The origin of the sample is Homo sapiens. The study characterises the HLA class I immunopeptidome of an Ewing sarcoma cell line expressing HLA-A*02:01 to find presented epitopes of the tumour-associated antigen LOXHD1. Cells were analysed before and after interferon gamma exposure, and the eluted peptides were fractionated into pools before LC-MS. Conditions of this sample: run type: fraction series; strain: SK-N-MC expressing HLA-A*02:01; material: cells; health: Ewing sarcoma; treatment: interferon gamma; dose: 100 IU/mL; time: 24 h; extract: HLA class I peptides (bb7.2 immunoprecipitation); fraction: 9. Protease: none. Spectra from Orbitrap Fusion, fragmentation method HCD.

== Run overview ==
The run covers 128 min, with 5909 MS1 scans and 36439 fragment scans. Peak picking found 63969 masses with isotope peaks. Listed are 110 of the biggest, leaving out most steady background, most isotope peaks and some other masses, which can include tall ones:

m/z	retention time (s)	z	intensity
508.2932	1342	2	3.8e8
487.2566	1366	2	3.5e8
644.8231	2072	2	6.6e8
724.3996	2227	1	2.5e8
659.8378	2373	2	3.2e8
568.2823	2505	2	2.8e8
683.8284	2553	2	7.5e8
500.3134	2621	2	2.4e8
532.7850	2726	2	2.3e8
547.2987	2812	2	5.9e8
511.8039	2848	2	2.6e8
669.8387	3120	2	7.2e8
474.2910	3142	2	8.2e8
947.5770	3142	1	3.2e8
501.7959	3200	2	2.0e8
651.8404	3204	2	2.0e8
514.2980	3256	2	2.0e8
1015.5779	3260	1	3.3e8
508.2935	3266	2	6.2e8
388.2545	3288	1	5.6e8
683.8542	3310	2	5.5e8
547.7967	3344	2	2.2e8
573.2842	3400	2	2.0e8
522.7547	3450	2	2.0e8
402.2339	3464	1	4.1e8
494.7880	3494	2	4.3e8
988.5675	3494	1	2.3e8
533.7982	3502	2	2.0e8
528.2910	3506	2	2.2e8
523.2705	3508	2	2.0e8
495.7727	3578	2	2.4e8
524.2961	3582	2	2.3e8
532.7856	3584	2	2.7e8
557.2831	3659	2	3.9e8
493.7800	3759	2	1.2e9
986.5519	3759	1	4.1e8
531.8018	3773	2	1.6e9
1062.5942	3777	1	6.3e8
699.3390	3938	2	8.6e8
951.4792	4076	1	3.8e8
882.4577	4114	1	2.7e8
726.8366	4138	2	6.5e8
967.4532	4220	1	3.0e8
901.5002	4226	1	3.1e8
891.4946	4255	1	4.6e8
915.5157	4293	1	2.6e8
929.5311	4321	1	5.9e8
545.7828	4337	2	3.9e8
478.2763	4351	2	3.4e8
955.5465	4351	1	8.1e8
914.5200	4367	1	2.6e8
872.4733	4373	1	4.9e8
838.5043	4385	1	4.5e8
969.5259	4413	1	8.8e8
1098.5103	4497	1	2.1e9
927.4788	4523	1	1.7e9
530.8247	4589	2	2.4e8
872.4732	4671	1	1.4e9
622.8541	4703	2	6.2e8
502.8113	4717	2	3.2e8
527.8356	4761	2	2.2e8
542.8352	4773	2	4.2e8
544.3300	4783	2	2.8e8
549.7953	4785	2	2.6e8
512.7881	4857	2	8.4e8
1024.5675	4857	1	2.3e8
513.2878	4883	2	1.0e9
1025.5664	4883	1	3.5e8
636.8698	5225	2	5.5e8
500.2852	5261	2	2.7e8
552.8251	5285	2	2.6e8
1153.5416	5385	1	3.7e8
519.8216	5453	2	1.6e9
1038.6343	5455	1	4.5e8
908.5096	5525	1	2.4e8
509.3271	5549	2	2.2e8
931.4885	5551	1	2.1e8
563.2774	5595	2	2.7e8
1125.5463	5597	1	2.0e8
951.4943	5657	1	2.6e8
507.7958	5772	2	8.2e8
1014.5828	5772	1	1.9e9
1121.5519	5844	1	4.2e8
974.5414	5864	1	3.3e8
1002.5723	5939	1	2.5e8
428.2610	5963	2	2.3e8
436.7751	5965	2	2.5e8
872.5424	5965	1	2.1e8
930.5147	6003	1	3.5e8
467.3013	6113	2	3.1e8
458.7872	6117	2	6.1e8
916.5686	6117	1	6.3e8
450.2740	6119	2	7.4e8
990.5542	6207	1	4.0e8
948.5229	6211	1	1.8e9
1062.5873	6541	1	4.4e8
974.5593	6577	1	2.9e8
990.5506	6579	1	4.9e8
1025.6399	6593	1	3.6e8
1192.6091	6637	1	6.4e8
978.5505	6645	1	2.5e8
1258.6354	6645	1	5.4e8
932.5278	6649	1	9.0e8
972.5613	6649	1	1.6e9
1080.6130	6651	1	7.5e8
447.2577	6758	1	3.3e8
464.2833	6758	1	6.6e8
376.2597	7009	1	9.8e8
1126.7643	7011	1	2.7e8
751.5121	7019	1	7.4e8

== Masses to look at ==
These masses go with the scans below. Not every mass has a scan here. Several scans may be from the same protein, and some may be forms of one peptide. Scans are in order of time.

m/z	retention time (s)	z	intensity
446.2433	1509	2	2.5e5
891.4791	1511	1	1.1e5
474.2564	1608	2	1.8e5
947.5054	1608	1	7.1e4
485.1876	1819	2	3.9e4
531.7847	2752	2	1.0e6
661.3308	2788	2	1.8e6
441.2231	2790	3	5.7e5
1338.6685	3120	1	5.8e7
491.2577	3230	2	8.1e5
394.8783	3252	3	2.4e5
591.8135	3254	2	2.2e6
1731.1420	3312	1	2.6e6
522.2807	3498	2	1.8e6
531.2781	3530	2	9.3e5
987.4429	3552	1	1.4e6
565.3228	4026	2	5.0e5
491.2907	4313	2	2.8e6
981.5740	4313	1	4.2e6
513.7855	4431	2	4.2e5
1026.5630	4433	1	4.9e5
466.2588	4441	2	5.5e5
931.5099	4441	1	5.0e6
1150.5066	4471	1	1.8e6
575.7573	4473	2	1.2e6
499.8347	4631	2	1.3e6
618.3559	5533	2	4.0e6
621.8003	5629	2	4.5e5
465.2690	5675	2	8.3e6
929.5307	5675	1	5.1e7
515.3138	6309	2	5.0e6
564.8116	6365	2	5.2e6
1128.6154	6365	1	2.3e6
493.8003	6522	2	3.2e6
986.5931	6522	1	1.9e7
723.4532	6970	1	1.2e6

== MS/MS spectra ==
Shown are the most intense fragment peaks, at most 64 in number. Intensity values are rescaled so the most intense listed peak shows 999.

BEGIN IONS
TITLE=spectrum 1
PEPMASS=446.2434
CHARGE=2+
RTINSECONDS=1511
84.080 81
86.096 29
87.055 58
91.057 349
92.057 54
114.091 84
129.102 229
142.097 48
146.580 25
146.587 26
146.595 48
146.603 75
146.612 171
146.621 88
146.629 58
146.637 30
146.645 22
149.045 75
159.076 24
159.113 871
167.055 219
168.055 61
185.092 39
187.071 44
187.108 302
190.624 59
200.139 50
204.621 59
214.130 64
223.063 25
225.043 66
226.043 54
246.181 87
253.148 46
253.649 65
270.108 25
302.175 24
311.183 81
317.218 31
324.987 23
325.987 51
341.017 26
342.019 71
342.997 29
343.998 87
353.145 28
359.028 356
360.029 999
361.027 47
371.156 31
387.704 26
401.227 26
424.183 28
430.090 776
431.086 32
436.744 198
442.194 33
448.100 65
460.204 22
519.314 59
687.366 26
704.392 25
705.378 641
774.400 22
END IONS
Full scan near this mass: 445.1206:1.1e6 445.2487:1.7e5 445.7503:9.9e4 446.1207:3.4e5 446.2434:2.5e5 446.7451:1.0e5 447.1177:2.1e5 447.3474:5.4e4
Assignments:
84.08 immonium K-17
159.11 a2
187.11 b2
246.18 y2
317.22 y3
387.70 b8^2
519.31 y5
687.37 y7-18
705.38 y7
774.40 b8
Assignment: SVGETTAKV - near certain
Source protein: Mitochondrial inner membrane m-AAA protease component AFG3L2 (AFG3L2, Q9Y4W6)

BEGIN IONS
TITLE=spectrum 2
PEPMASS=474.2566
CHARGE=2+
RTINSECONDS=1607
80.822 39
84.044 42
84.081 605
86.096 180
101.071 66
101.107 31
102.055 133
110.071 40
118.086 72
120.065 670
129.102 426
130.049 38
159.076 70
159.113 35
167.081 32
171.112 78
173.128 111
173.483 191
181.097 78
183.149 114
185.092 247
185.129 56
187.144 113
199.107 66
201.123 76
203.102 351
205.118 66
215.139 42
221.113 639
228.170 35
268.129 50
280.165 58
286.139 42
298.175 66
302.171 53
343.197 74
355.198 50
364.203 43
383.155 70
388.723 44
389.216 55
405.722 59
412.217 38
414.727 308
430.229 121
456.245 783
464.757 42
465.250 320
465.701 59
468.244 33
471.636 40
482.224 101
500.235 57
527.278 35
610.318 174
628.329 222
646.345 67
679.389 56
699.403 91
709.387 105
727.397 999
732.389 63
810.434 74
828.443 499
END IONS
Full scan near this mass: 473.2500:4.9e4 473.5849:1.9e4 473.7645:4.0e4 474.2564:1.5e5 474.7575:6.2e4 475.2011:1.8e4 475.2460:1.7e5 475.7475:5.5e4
Assignments:
84.08 immonium K-17
101.11 a1
102.06 y1-18
120.07 y1
167.08 int(SP-18)
171.11 int(PT-28)
173.13 int(TV-28)
181.10 int(PT-18)
185.09 int(SP)
199.11 int(PT)
201.12 int(TV)
203.10 y2-18
221.11 y2
228.17 b2
268.13 int(SPT-18)
280.17 int(PTV-18)
286.14 int(SPT)
298.18 int(PTV)
302.17 y3-18
343.20 b3
355.20 b7-18^2
364.20 b7^2
405.72 b8-18^2
412.22 b4-18
414.73 b8^2
430.23 b4
465.25 p-18^2
527.28 b5
610.32 b6-18
628.33 b6
699.40 a7
709.39 b7-18
727.40 b7
810.43 b8-18
828.44 b8
Assignment: KVDSPTVTT - near certain
Source protein: Kinesin light chain 1 (KLC1, Q07866)

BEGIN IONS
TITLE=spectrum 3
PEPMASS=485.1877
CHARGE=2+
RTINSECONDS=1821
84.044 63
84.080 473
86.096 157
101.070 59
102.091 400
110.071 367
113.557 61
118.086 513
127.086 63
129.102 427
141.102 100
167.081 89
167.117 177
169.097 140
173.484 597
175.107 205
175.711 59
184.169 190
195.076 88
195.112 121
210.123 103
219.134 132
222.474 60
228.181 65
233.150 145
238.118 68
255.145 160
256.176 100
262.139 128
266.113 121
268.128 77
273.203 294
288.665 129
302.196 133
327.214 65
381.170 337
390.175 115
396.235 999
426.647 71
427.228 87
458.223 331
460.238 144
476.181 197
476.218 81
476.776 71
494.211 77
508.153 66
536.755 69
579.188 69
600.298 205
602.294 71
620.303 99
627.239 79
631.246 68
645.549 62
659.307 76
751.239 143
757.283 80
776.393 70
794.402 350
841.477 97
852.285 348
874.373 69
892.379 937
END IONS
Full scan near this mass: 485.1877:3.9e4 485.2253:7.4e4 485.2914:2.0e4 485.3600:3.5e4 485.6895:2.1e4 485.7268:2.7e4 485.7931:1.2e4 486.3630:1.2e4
Assignments: no ion series assigned
Assignment: unidentified

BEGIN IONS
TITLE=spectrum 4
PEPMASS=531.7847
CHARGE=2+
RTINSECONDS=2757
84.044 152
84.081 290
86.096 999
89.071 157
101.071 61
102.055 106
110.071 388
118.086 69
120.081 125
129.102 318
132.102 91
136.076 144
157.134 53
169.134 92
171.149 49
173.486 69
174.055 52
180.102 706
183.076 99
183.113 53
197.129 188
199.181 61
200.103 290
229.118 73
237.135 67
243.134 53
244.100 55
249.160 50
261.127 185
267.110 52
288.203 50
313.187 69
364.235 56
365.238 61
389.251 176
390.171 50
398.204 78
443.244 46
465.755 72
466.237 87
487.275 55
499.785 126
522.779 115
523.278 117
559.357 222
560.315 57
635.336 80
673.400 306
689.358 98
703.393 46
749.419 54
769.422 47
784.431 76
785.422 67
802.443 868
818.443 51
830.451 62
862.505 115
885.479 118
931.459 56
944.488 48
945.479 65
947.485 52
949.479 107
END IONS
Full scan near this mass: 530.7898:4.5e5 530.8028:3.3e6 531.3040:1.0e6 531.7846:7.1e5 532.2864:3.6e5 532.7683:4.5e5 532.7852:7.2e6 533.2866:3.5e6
Assignments:
84.04 immonium E-18
86.10 immonium L/I
102.06 immonium E
132.10 y1
197.13 b2-64
261.13 b2
288.20 y2
389.25 y3
390.17 b3
466.24 b8^2
499.79 p-64^2
522.78 p-18^2
523.28 p-18^2 iso1
559.36 y5
673.40 y6
784.43 y7-18
785.42 y7-17
802.44 y7
885.48 y8-64
949.48 y8
Assignment: LM[+15.9949]ENGITRL - near certain
Source protein: Phosphoinositide 3-kinase regulatory subunit 4 (PIK3R4, Q99570)

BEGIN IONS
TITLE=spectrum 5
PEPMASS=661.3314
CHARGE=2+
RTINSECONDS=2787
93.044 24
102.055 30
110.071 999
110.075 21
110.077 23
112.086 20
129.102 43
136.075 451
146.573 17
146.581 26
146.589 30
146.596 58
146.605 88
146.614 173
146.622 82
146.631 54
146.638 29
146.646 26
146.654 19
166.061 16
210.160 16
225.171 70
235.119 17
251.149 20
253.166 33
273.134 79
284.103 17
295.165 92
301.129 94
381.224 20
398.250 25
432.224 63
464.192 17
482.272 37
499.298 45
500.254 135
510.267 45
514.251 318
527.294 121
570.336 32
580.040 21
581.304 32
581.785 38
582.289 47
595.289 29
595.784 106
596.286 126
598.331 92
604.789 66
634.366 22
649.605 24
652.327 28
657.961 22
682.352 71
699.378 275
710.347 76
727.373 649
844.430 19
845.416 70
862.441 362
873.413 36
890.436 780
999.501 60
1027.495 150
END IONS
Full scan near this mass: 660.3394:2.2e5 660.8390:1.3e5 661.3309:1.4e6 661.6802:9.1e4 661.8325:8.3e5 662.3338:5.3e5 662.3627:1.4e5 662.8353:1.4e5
Assignments:
102.06 immonium E
110.07 immonium H
112.09 immonium R-17
136.08 immonium Y
253.17 b2-17
273.13 int(YH-28)
295.17 y2
301.13 int(YH)
381.22 b3-17
398.25 b3
432.22 y3
464.19 int(YHY)
499.30 a4
510.27 b4-17
514.25 b8^2
527.29 b4
570.34 a5
581.30 b5-17
595.29 y4
595.78 b9^2
596.29 b9^2 iso1
598.33 b5
652.33 p-18^2
699.38 a6
710.35 b6-17
727.37 b6
862.44 a7
873.41 b7-17
890.44 b7
999.50 a8
1027.50 b8
Assignment: RLQEAEYHYL - near certain
Source protein: Intraflagellar transport protein 172 homolog (IFT172, Q9UG01)

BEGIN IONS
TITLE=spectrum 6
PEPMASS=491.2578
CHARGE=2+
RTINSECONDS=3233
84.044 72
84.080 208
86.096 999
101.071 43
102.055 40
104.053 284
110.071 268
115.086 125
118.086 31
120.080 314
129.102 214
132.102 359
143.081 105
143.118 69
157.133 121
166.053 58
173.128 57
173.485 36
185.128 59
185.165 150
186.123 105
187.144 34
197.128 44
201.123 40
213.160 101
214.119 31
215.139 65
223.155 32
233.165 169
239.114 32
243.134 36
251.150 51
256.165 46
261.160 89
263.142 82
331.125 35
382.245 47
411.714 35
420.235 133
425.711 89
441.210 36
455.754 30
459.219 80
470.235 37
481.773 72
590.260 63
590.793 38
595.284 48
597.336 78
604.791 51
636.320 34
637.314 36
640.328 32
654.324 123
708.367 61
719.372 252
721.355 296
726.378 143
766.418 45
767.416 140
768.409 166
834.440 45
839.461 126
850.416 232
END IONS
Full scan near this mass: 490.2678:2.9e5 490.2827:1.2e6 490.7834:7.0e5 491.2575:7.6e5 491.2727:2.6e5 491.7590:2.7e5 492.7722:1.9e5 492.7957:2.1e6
Assignments:
84.04 immonium E-18
84.08 immonium K-17
86.10 immonium L/I
102.06 immonium E
104.05 immonium M
120.08 immonium F
132.10 y1
233.17 a2
261.16 b2
263.14 y2
331.13 int(SGGE)
425.71 b8^2
719.37 b7
721.36 y7
834.44 y8
850.42 b8
Assignment: FLKSGGEML - very likely
Source protein: HEAT repeat-containing protein 5B (HEATR5B, Q9P2D3)

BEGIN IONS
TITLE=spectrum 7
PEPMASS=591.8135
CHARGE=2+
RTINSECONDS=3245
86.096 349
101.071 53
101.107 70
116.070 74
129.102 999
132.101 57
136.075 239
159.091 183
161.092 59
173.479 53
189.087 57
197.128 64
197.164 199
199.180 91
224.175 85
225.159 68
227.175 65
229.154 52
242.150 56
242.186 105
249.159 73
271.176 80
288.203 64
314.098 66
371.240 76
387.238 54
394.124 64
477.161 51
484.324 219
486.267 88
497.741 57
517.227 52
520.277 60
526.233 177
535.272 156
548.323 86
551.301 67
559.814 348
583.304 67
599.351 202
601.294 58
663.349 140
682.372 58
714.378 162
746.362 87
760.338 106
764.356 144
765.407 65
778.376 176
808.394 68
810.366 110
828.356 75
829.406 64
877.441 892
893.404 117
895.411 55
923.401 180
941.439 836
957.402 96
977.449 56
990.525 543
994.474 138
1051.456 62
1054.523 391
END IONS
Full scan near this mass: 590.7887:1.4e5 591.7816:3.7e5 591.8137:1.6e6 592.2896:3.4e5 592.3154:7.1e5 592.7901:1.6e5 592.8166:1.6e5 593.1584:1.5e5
Assignments:
86.10 immonium L/I
101.11 a1
132.10 y1
136.08 immonium Y
224.18 b2-18
225.16 b2-17
242.19 b2
271.18 y2-17
288.20 y2
387.24 b3-18
394.12 int(YDD)
484.32 y4-64
520.28 b4
548.32 y4
559.81 p-64^2
583.30 p-17^2
599.35 y5-64
663.35 y5
714.38 y6-64
778.38 y6
877.44 y7-64
941.44 y7
990.53 y8-64
1054.52 y8
Assignment: KLYDDM[+15.9949]IRL - near certain
Source protein: Intraflagellar transport protein 172 homolog (IFT172, Q9UG01)

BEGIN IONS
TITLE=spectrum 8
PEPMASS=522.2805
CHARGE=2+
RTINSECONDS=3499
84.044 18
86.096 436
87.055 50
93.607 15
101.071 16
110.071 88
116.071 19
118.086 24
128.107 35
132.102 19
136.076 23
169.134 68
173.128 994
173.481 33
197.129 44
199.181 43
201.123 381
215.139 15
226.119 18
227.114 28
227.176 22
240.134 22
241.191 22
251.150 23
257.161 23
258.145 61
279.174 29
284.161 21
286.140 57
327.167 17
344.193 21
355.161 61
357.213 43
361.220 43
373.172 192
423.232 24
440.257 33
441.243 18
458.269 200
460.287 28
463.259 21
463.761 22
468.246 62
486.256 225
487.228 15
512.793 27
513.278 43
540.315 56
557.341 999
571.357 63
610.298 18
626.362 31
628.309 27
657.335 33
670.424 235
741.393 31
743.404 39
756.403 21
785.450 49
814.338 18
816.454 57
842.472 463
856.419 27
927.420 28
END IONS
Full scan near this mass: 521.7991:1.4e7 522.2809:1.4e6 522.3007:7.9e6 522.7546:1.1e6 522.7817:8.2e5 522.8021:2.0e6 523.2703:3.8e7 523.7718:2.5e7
Assignments:
84.04 immonium Q-17
86.10 immonium L/I
101.07 immonium Q
110.07 immonium H
132.10 y1
136.08 immonium Y
173.13 a2
201.12 b2
357.21 y3
487.23 int(SVYH)
513.28 p-18^2
657.34 y5
756.40 y6
Assignment: SLSVYHPQL - very likely
Source protein: Serine/threonine-protein phosphatase 2A 56 kDa regulatory subunit delta isoform (PPP2R5D, Q14738) (or a close relative)

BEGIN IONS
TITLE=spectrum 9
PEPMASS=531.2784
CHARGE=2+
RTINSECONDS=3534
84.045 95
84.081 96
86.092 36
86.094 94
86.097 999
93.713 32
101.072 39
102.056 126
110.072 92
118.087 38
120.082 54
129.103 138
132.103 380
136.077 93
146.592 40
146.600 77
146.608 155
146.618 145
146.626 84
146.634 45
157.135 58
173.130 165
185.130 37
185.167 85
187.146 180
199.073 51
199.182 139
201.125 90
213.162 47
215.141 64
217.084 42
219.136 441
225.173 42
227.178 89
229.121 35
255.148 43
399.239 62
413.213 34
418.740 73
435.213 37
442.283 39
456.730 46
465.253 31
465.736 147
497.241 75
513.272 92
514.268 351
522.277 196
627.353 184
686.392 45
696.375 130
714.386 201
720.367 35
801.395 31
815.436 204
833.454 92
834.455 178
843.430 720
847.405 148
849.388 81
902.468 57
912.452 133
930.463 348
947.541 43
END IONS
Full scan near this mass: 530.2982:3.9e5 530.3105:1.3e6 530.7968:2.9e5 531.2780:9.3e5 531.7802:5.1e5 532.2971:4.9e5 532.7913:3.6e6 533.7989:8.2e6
Assignments:
84.05 immonium E-18
86.10 immonium L/I
102.06 immonium E
132.10 y1
199.07 int(SE-18)
201.13 y2-18
217.08 int(SE)
219.14 y2
229.12 int(DL)
399.24 b3
413.21 b7-18^2
435.21 y4
456.73 b8-18^2
465.74 b8^2
497.24 b4-17
514.27 b4
522.28 p-18^2
627.35 b5
686.39 a6
696.38 b6-18
714.39 b6
815.44 a7
843.43 b7
902.47 a8
912.45 b8-18
930.46 b8
Assignment: RLEDLSESI - near certain
Source protein: Transmembrane emp24 domain-containing protein 10 (TMED10, P49755)

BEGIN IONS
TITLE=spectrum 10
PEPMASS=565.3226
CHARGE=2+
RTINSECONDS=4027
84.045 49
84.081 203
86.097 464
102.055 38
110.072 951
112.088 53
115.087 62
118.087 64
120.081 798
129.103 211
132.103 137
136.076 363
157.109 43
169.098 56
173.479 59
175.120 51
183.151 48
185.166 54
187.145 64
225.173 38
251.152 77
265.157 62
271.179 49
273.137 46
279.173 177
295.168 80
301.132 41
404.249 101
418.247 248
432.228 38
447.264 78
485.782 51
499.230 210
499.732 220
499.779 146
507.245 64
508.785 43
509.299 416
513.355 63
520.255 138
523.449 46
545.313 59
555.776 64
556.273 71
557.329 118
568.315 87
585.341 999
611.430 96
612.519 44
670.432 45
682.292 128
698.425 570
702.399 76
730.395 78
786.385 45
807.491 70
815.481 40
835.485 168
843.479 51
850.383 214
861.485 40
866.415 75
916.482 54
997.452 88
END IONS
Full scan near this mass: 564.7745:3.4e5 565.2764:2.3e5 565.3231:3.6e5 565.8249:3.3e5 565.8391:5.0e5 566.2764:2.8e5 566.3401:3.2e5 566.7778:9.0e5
Assignments:
86.10 immonium L/I
110.07 immonium H
112.09 immonium R-17
132.10 y1
136.08 immonium Y
251.15 int(LH)
273.14 int(HY-28)
295.17 y2
301.13 int(HY)
418.25 b7^2
432.23 y3
499.78 b8^2
545.31 y4
568.32 b5-17
585.34 b5
670.43 a6
698.43 b6
807.49 a7
835.49 b7
Assignment: RLTVDLHYL - near certain
Source protein: HAUS augmin-like complex subunit 6 (HAUS6, Q7Z4H7)

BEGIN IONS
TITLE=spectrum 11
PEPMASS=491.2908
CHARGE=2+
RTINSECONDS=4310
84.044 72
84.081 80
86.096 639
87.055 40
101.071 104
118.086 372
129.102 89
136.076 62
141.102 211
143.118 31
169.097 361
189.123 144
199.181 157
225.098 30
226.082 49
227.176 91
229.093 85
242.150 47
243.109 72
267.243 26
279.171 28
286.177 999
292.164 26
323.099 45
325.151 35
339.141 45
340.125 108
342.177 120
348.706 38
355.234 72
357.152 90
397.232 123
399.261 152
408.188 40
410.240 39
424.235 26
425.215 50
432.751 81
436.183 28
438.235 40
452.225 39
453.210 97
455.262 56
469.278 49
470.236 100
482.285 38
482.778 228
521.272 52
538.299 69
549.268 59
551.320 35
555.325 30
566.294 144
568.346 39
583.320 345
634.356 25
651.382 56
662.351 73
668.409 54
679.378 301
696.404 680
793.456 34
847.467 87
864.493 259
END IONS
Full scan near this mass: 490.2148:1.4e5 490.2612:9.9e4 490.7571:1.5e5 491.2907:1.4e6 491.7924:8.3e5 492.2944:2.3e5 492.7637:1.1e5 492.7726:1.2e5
Assignments:
84.04 immonium Q-17
86.10 immonium L/I
87.06 immonium N
101.07 immonium Q
118.09 y1
141.10 int(PA-28)
169.10 int(PA)
189.12 y2
199.18 a2
227.18 b2
229.09 int(NN)
242.15 int(LQ)
243.11 int(QN)
286.18 y3
342.18 int(NNL)
355.23 b3
357.15 int(QNN)
399.26 y4
469.28 b4
470.24 int(LQNN)
482.29 p-18^2
482.78 p-17^2
555.33 a5
566.29 b5-17
583.32 b5
668.41 a6
679.38 b6-17
696.40 b6
793.46 b7
847.47 b8-17
864.49 b8
Assignment: LLQNNLPAV - near certain
Source protein: T-complex protein 1 subunit epsilon (CCT5, P48643)

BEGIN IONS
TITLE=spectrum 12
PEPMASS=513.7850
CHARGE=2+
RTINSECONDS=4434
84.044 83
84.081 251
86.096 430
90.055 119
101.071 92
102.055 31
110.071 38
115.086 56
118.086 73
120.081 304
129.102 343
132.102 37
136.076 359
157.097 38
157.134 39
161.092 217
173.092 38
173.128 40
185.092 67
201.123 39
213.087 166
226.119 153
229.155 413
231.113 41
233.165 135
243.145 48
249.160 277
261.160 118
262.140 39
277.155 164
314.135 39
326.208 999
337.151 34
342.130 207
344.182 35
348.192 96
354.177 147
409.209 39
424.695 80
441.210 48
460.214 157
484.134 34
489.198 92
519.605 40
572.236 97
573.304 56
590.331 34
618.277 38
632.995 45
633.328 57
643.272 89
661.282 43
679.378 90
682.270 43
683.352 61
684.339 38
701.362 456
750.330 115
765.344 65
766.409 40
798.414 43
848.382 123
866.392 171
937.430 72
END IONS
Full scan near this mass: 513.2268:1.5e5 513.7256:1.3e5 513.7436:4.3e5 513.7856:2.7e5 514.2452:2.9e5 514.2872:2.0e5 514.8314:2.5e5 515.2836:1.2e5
Assignments:
84.04 immonium Q-17
86.10 immonium L/I
101.07 immonium Q
120.08 immonium F
132.10 y1
157.10 int(SP-28)
173.13 int(LS-28)
185.09 int(SP)
201.12 int(LS)
226.12 int(PQ)
229.16 y2
233.17 a2
261.16 b2
326.21 y3
348.19 b3
354.18 int(PQQ)
441.21 int(SPQQ)
573.30 b5
679.38 y6
683.35 b6-18
684.34 b6-17
701.36 b6
766.41 y7
798.41 b7
Assignment: FLSPQQPPL - near certain
Source protein: Cyclin-dependent kinase 13 (CDK13, Q14004)

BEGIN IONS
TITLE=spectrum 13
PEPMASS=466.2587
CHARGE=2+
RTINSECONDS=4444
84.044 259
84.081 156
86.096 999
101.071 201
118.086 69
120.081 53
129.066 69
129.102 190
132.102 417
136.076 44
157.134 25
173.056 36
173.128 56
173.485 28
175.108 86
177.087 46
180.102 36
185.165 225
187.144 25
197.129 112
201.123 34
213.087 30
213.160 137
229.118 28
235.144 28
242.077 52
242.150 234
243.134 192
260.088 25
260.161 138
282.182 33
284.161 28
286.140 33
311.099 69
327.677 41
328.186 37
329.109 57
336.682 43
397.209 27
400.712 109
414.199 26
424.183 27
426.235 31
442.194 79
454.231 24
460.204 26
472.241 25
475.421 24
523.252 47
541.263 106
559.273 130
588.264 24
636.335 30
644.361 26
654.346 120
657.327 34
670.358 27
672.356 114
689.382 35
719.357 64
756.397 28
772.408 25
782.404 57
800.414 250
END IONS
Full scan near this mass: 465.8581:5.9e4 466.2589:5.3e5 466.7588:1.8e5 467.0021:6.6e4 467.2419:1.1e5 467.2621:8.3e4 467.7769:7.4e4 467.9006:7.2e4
Assignments:
84.04 immonium Q-17
86.10 immonium L/I
101.07 immonium Q
132.10 y1
173.06 int(DG)
173.13 int(SI-28)
185.17 a2
201.12 int(SI)
213.16 b2
229.12 int(LD)
242.08 int(DGS-18)
242.15 y2-18
243.13 y2-17
260.09 int(DGS)
260.16 y2
286.14 int(LDG)
328.19 b3
454.23 b5-18
472.24 b5
541.26 b6-18
559.27 b6
644.36 a7
654.35 b7-18
672.36 b7
719.36 y7
782.40 b8-18
800.41 b8
Assignment: VLDGSSIQI - near certain
Source protein: Bone morphogenetic protein receptor type-2 (BMPR2, Q13873)

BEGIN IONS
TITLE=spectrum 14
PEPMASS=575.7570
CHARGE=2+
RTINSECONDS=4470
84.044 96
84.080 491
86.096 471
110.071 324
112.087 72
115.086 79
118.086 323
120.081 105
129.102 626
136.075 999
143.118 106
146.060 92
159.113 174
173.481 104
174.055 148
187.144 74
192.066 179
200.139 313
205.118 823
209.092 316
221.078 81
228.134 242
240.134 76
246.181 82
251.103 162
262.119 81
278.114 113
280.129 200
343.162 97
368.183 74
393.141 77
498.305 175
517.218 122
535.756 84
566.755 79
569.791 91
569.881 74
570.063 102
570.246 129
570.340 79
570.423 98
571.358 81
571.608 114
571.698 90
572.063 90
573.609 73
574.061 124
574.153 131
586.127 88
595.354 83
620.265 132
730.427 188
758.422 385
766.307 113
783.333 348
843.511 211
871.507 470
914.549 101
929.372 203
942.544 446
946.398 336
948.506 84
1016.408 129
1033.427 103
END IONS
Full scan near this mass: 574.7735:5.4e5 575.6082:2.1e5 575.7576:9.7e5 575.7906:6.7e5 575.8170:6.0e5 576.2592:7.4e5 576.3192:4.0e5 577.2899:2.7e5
Assignments:
86.10 immonium L/I
118.09 y1
136.08 immonium Y
200.14 a2
205.12 y2
228.13 b2
343.16 b3
368.18 y3
393.14 int(DYN)
566.76 p-18^2
620.27 b5
766.31 b6-17
783.33 b6
929.37 b7-17
946.40 b7
1016.41 b8-17
1033.43 b8
Assignment: NLDYNYYSV - near certain
Source protein: Desmocollin-1 (DSC1, Q08554), a common contaminant

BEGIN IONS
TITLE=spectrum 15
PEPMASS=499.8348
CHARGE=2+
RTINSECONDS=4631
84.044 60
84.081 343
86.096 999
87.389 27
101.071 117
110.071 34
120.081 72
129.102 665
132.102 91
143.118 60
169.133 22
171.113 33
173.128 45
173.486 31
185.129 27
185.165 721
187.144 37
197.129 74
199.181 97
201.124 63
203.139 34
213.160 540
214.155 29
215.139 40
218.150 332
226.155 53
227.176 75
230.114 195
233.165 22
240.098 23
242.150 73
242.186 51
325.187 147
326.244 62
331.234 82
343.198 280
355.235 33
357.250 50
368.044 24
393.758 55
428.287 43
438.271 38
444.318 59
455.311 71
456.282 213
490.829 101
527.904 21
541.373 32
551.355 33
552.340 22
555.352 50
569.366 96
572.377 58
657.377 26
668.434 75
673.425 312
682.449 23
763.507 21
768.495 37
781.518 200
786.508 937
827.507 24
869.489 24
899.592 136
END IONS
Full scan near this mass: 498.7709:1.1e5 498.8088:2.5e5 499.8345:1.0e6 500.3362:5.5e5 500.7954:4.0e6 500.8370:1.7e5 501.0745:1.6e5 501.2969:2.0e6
Assignments:
84.04 immonium Q-17
84.08 immonium K-17
86.10 immonium L/I
101.07 immonium Q
185.17 a2
187.14 int(LT-28)
197.13 int(LT-18)
199.18 int(LL-28)
201.12 y2-17
213.16 b2
214.16 int(QL-28)
215.14 int(LT)
218.15 y2
227.18 int(LL)
230.11 int(TQ)
242.15 int(QL)
242.19 int(IK)
325.19 int(LTQ-18)
326.24 b3
331.23 y3
343.20 int(LTQ)
355.24 int(QLI)
393.76 y7^2
444.32 y4
455.31 b8^2
456.28 int(LLTQ)
490.83 p-18^2
555.35 b5
572.38 y5
668.43 b6
673.43 y6
763.51 b7-18
768.50 y7-18
781.52 b7
786.51 y7
899.59 y8
Assignment: VLLTQLIKA - near certain
Source protein: Cyclin-dependent kinase 13 (CDK13, Q14004)

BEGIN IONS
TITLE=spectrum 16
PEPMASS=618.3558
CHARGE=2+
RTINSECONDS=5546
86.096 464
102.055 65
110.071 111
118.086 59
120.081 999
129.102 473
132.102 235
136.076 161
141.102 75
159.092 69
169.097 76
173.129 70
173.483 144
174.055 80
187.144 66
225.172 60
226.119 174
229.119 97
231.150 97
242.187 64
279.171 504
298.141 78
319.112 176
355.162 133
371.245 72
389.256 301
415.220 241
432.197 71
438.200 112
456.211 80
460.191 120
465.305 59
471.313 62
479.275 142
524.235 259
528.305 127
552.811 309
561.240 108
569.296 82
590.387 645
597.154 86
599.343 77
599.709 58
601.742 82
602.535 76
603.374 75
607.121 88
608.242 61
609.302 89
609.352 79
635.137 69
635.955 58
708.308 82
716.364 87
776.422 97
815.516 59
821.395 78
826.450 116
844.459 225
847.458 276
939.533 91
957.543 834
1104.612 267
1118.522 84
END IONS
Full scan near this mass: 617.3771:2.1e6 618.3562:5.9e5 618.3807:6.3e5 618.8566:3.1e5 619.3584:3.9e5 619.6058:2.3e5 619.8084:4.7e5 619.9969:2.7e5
Assignments:
86.10 immonium L/I
102.06 immonium E
120.08 immonium F
132.10 y1
226.12 int(PQ)
242.19 b2
279.17 y2
355.16 int(PQE)
371.25 b3-18
389.26 b3
456.21 int(PQET)
479.28 b8^2
552.81 b9^2
569.30 int(PQETL)
609.35 p-18^2
716.36 int(PQETLF)
826.45 b7-18
844.46 b7
847.46 y7
939.53 b8-18
957.54 b8
1104.61 b9
Assignment: KLFPQETLFL - near certain
Source protein: FAS-associated factor 1 (FAF1, Q9UNN5)

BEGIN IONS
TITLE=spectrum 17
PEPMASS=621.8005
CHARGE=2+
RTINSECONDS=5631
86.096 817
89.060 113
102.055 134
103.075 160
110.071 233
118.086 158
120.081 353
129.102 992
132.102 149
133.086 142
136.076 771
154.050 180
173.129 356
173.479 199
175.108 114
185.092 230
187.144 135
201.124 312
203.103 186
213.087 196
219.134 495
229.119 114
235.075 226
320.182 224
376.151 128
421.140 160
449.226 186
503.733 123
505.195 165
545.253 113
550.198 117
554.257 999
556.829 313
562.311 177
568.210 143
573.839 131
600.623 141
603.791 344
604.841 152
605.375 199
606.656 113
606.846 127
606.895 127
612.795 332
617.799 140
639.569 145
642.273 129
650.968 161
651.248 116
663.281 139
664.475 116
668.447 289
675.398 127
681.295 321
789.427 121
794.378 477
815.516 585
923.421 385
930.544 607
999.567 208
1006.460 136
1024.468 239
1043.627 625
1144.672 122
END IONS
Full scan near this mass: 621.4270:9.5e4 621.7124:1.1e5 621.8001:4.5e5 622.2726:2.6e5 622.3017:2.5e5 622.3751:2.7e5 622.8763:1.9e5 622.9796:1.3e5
Assignments:
86.10 immonium L/I
102.06 immonium E
118.09 y1
120.08 immonium F
201.12 y2-18
219.13 y2
235.08 b2
320.18 y3
421.14 b4
449.23 y4
550.20 b5-18
562.31 y5
568.21 b5
612.80 p-18^2
663.28 b6-18
675.40 y6
681.30 b6
794.38 b7
923.42 b8
1006.46 b9-18
1024.47 b9
Assignment: SM[+15.9949]ADFLLETTV - near certain
Source protein: HAUS augmin-like complex subunit 6 (HAUS6, Q7Z4H7)

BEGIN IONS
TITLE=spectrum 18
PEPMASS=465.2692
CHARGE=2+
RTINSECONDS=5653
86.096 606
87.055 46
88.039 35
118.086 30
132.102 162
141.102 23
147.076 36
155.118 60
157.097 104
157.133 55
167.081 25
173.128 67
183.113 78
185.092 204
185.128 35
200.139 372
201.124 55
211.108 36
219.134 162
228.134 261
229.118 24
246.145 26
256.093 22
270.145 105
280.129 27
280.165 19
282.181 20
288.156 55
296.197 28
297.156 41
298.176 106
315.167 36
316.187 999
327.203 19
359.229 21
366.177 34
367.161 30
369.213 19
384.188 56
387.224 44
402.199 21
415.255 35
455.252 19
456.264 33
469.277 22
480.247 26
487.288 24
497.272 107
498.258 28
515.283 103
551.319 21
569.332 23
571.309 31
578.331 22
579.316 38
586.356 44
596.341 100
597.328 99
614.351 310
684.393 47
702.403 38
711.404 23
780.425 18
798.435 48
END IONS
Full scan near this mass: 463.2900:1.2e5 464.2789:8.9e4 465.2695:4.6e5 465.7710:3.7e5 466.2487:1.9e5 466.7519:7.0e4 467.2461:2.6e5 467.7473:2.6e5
Assignments:
86.10 immonium L/I
87.06 a1
132.10 y1
157.10 int(PS-28)
167.08 int(PS-18)
185.09 int(PS)
200.14 a2
201.12 y2-18
211.11 b2-17
219.13 y2
228.13 b2
270.15 int(LSS-18)
288.16 int(LSS)
297.16 b3-18
298.18 y3-18
315.17 b3
316.19 y3
384.19 b4-18
387.22 int(SSLV)
402.20 b4
415.26 y4
456.26 p-18^2
487.29 a5
497.27 b5-18
498.26 b5-17
515.28 b5
586.36 a6
596.34 b6-18
597.33 b6-17
614.35 b6
684.39 y7-18
702.40 y7
711.40 b7
780.43 b8-18
798.44 b8
Assignment: NLSSLVPSL - near certain
Source protein: HEAT repeat-containing protein 5B (HEATR5B, Q9P2D3)

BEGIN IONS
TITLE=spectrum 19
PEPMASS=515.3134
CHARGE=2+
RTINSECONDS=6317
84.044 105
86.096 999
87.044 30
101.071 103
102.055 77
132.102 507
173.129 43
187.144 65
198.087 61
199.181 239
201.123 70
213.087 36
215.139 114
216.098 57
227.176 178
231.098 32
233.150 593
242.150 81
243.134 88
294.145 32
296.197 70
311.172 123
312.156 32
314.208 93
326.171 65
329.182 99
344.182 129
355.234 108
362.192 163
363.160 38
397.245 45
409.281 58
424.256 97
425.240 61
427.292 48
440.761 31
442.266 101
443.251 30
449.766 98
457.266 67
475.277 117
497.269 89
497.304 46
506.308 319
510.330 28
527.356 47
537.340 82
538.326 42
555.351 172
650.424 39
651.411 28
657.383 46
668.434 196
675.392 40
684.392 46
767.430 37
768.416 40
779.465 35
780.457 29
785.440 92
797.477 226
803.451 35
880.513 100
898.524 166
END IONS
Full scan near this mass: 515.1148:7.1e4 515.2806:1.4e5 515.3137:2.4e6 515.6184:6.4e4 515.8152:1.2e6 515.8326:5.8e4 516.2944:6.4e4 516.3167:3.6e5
Assignments:
84.04 immonium E-18
86.10 immonium L/I
101.07 immonium Q
102.06 immonium E
132.10 y1
173.13 int(SL-28)
198.09 int(QS-18)
199.18 a2
201.12 int(SL)
213.09 int(ET-18)
215.14 y2-18
216.10 int(QS)
227.18 b2
231.10 int(ET)
233.15 y2
242.15 int(LQ)
243.13 int(LE)
296.20 int(SLL-18)
311.17 int(LQS-18)
314.21 int(SLL)
329.18 int(LQS)
344.18 y3-18
355.23 b3
362.19 y3
424.26 b4-18
425.24 b4-17
442.27 b4
443.25 int(SLLE)
457.27 y4-18
475.28 y4
506.31 p-18^2
527.36 a5
537.34 b5-18
538.33 b5-17
555.35 b5
650.42 b6-18
651.41 b6-17
657.38 y6-18
668.43 b6
675.39 y6
779.47 b7-18
780.46 b7-17
785.44 y7-18
797.48 b7
803.45 y7
880.51 b8-18
898.52 b8
Assignment: ILQSLLETL - near certain
Source protein: Kinesin light chain 1 (KLC1, Q07866)

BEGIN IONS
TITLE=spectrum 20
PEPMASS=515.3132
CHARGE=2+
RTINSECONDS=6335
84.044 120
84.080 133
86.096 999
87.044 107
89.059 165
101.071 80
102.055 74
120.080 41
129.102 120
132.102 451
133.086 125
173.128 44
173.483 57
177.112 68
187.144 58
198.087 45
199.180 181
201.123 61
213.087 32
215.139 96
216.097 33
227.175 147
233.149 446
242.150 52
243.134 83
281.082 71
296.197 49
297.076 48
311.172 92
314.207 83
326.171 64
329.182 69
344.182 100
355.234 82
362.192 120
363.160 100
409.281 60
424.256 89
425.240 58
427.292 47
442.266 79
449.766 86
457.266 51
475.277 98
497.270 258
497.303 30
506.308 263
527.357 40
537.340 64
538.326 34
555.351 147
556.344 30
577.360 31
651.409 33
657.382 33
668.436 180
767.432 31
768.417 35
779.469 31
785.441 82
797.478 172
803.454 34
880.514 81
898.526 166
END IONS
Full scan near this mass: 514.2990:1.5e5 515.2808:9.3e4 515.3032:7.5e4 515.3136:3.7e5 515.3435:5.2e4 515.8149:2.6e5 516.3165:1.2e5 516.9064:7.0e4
Same precursor as scan 19 and at about the same time. The peaks in common include that scan's b6, b7, b8, y1, y2, y3, y4 and y7.
Assignments:
84.04 immonium E-18
86.10 immonium L/I
101.07 immonium Q
102.06 immonium E
132.10 y1
173.13 int(SL-28)
198.09 int(QS-18)
199.18 a2
201.12 int(SL)
215.14 y2-18
216.10 int(QS)
227.18 b2
233.15 y2
242.15 int(LQ)
243.13 int(LE)
296.20 int(SLL-18)
311.17 int(LQS-18)
314.21 int(SLL)
329.18 int(LQS)
344.18 y3-18
355.23 b3
362.19 y3
424.26 b4-18
425.24 b4-17
442.27 b4
457.27 y4-18
475.28 y4
506.31 p-18^2
527.36 a5
537.34 b5-18
538.33 b5-17
555.35 b5
651.41 b6-17
657.38 y6-18
668.44 b6
779.47 b7-18
785.44 y7-18
797.48 b7
803.45 y7
880.51 b8-18
898.53 b8
Assignment: ILQSLLETL - near certain
Source protein: Kinesin light chain 1 (KLC1, Q07866)

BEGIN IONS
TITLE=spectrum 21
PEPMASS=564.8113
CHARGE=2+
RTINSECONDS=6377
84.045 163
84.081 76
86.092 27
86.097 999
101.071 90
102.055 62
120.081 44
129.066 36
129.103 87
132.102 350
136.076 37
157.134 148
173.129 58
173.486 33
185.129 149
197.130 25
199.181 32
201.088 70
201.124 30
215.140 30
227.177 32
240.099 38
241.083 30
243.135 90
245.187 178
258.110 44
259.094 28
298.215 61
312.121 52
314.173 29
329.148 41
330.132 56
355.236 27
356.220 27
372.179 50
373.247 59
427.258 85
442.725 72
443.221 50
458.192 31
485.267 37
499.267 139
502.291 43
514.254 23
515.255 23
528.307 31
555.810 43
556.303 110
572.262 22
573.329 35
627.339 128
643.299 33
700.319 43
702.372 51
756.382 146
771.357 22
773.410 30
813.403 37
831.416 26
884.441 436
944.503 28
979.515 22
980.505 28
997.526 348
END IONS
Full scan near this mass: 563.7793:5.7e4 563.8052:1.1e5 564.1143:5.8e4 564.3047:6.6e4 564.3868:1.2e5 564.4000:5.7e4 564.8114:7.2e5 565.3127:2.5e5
Assignments:
84.05 immonium E-18
86.10 immonium L/I
101.07 immonium Q
102.06 immonium E
132.10 y1
157.13 a2
185.13 b2
201.09 int(EA)
215.14 int(LE-28)
227.18 y2-18
240.10 int(EQ-18)
241.08 int(EE-18)
243.14 int(LE)
245.19 y2
258.11 int(EQ)
259.09 int(EE)
298.22 b3
312.12 int(EEA-18)
329.15 int(AEQ)
330.13 int(EEA)
355.24 y3-18
356.22 y3-17
372.18 int(LEE)
373.25 y3
427.26 b4
458.19 int(EAEQ)
485.27 y4-17
502.29 y4
528.31 a5
555.81 p-18^2
556.30 b5
573.33 y5
627.34 b6
702.37 y6
756.38 b7
813.40 y7-18
831.42 y7
884.44 b8
944.50 y8
979.52 b9-18
980.51 b9-17
997.53 b9
Assignment: ALLEEAEQLL - near certain
Source protein: T-complex protein 1 subunit epsilon (CCT5, P48643)

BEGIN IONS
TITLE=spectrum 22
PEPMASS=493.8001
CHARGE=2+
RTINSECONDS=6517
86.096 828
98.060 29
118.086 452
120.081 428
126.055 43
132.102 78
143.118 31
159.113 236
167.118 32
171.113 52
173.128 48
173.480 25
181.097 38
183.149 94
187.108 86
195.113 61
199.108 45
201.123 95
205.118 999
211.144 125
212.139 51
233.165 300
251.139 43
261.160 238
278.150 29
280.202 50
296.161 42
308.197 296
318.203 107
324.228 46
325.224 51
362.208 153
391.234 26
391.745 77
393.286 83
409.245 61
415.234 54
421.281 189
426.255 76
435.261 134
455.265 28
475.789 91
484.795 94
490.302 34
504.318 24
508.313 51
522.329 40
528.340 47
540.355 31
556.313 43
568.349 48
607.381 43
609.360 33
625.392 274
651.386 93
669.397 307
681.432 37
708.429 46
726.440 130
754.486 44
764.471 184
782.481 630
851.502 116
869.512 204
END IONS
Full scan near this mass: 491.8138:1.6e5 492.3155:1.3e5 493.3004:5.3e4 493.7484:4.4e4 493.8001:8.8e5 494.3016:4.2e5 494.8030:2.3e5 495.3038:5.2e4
Assignments:
86.10 immonium L/I
118.09 y1
120.08 immonium F
167.12 int(PP-28)
171.11 int(TP-28)
173.13 int(LS-28)
181.10 int(TP-18)
183.15 int(PL-28)
187.11 y2-18
195.11 int(PP)
199.11 int(TP)
201.12 int(LS)
205.12 y2
211.14 int(PL)
233.17 a2
261.16 b2
278.15 int(TPP-18)
296.16 int(TPP)
308.20 int(PPL)
318.20 y3
324.23 int(PLL)
362.21 b3
409.25 int(LTPP)
421.28 int(PPLL)
484.80 p-18^2
508.31 int(PPLLS)
528.34 y5
556.31 b5
607.38 y6-18
625.39 y6
651.39 b6-18
669.40 b6
708.43 y7-18
726.44 y7
754.49 a7
764.47 b7-18
782.48 b7
851.50 b8-18
869.51 b8
Assignment: FLTPPLLSV - near certain
Source protein: AP-2 complex subunit alpha-1 (AP2A1, O95782)

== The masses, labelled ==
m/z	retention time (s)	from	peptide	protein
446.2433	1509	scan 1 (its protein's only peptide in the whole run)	SVGETTAKV	AFG3L2 (rests on one peptide)
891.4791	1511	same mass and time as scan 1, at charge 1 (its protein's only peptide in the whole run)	SVGETTAKV	AFG3L2 (rests on one peptide)
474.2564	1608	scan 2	KVDSPTVTT	KLC1
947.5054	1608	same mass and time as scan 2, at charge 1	KVDSPTVTT	KLC1
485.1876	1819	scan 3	unassigned	-
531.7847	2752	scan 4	LM[+15.9949]ENGITRL	PIK3R4
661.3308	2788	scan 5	RLQEAEYHYL	IFT172
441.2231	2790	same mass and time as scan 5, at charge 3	RLQEAEYHYL	IFT172
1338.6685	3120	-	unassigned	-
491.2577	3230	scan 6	FLKSGGEML	HEATR5B
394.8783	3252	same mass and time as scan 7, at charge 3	KLYDDM[+15.9949]IRL	IFT172
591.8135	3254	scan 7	KLYDDM[+15.9949]IRL	IFT172
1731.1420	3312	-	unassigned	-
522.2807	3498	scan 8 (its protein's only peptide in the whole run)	SLSVYHPQL	PPP2R5D (or a close relative) (rests on one peptide)
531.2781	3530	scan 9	RLEDLSESI	TMED10
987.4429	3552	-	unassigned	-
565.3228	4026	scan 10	RLTVDLHYL	HAUS6
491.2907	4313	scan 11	LLQNNLPAV	CCT5
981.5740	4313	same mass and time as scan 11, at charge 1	LLQNNLPAV	CCT5
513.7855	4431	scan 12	FLSPQQPPL	CDK13
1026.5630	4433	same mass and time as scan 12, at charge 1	FLSPQQPPL	CDK13
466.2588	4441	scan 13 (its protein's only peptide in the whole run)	VLDGSSIQI	BMPR2 (rests on one peptide)
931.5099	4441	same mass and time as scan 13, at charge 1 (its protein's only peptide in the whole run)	VLDGSSIQI	BMPR2 (rests on one peptide)
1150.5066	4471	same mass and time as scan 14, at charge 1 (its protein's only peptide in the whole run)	NLDYNYYSV	DSC1, a contaminant (rests on one peptide)
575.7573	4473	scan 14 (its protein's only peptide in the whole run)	NLDYNYYSV	DSC1, a contaminant (rests on one peptide)
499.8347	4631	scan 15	VLLTQLIKA	CDK13
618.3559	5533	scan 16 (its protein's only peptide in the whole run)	KLFPQETLFL	FAF1 (rests on one peptide)
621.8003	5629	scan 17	SM[+15.9949]ADFLLETTV	HAUS6
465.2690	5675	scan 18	NLSSLVPSL	HEATR5B
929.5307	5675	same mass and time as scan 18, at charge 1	NLSSLVPSL	HEATR5B
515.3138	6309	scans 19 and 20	ILQSLLETL	KLC1
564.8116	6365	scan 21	ALLEEAEQLL	CCT5
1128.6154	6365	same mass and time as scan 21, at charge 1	ALLEEAEQLL	CCT5
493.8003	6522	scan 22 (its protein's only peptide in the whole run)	FLTPPLLSV	AP2A1 (rests on one peptide)
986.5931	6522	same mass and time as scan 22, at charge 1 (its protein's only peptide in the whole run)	FLTPPLLSV	AP2A1 (rests on one peptide)
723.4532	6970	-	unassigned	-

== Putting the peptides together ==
- Scans 2, 19 and 20: 2 peptides of Kinesin light chain 1 (KLC1, Q07866). These scans cover residues 45-53 and 457-465 of its 573 residues.
- Scans 5 and 7: 2 peptides of Intraflagellar transport protein 172 homolog (IFT172, Q9UG01). These scans cover residues 1011-1019 and 1044-1053 of its 1749 residues.
- Scans 6 and 18: 2 peptides of HEAT repeat-containing protein 5B (HEATR5B, Q9P2D3). These scans cover residues 285-293 and 1063-1071 of its 2071 residues.
- Scans 10 and 17: 2 peptides of HAUS augmin-like complex subunit 6 (HAUS6, Q7Z4H7). These scans cover residues 329-337 and 635-645 of its 955 residues.
- Scans 11 and 21: 2 peptides of T-complex protein 1 subunit epsilon (CCT5, P48643). These scans cover residues 115-124 and 314-322 of its 541 residues.
- Scans 12 and 15: 2 peptides of Cyclin-dependent kinase 13 (CDK13, Q14004). These scans cover residues 31-39 and 1185-1193 of its 1512 residues.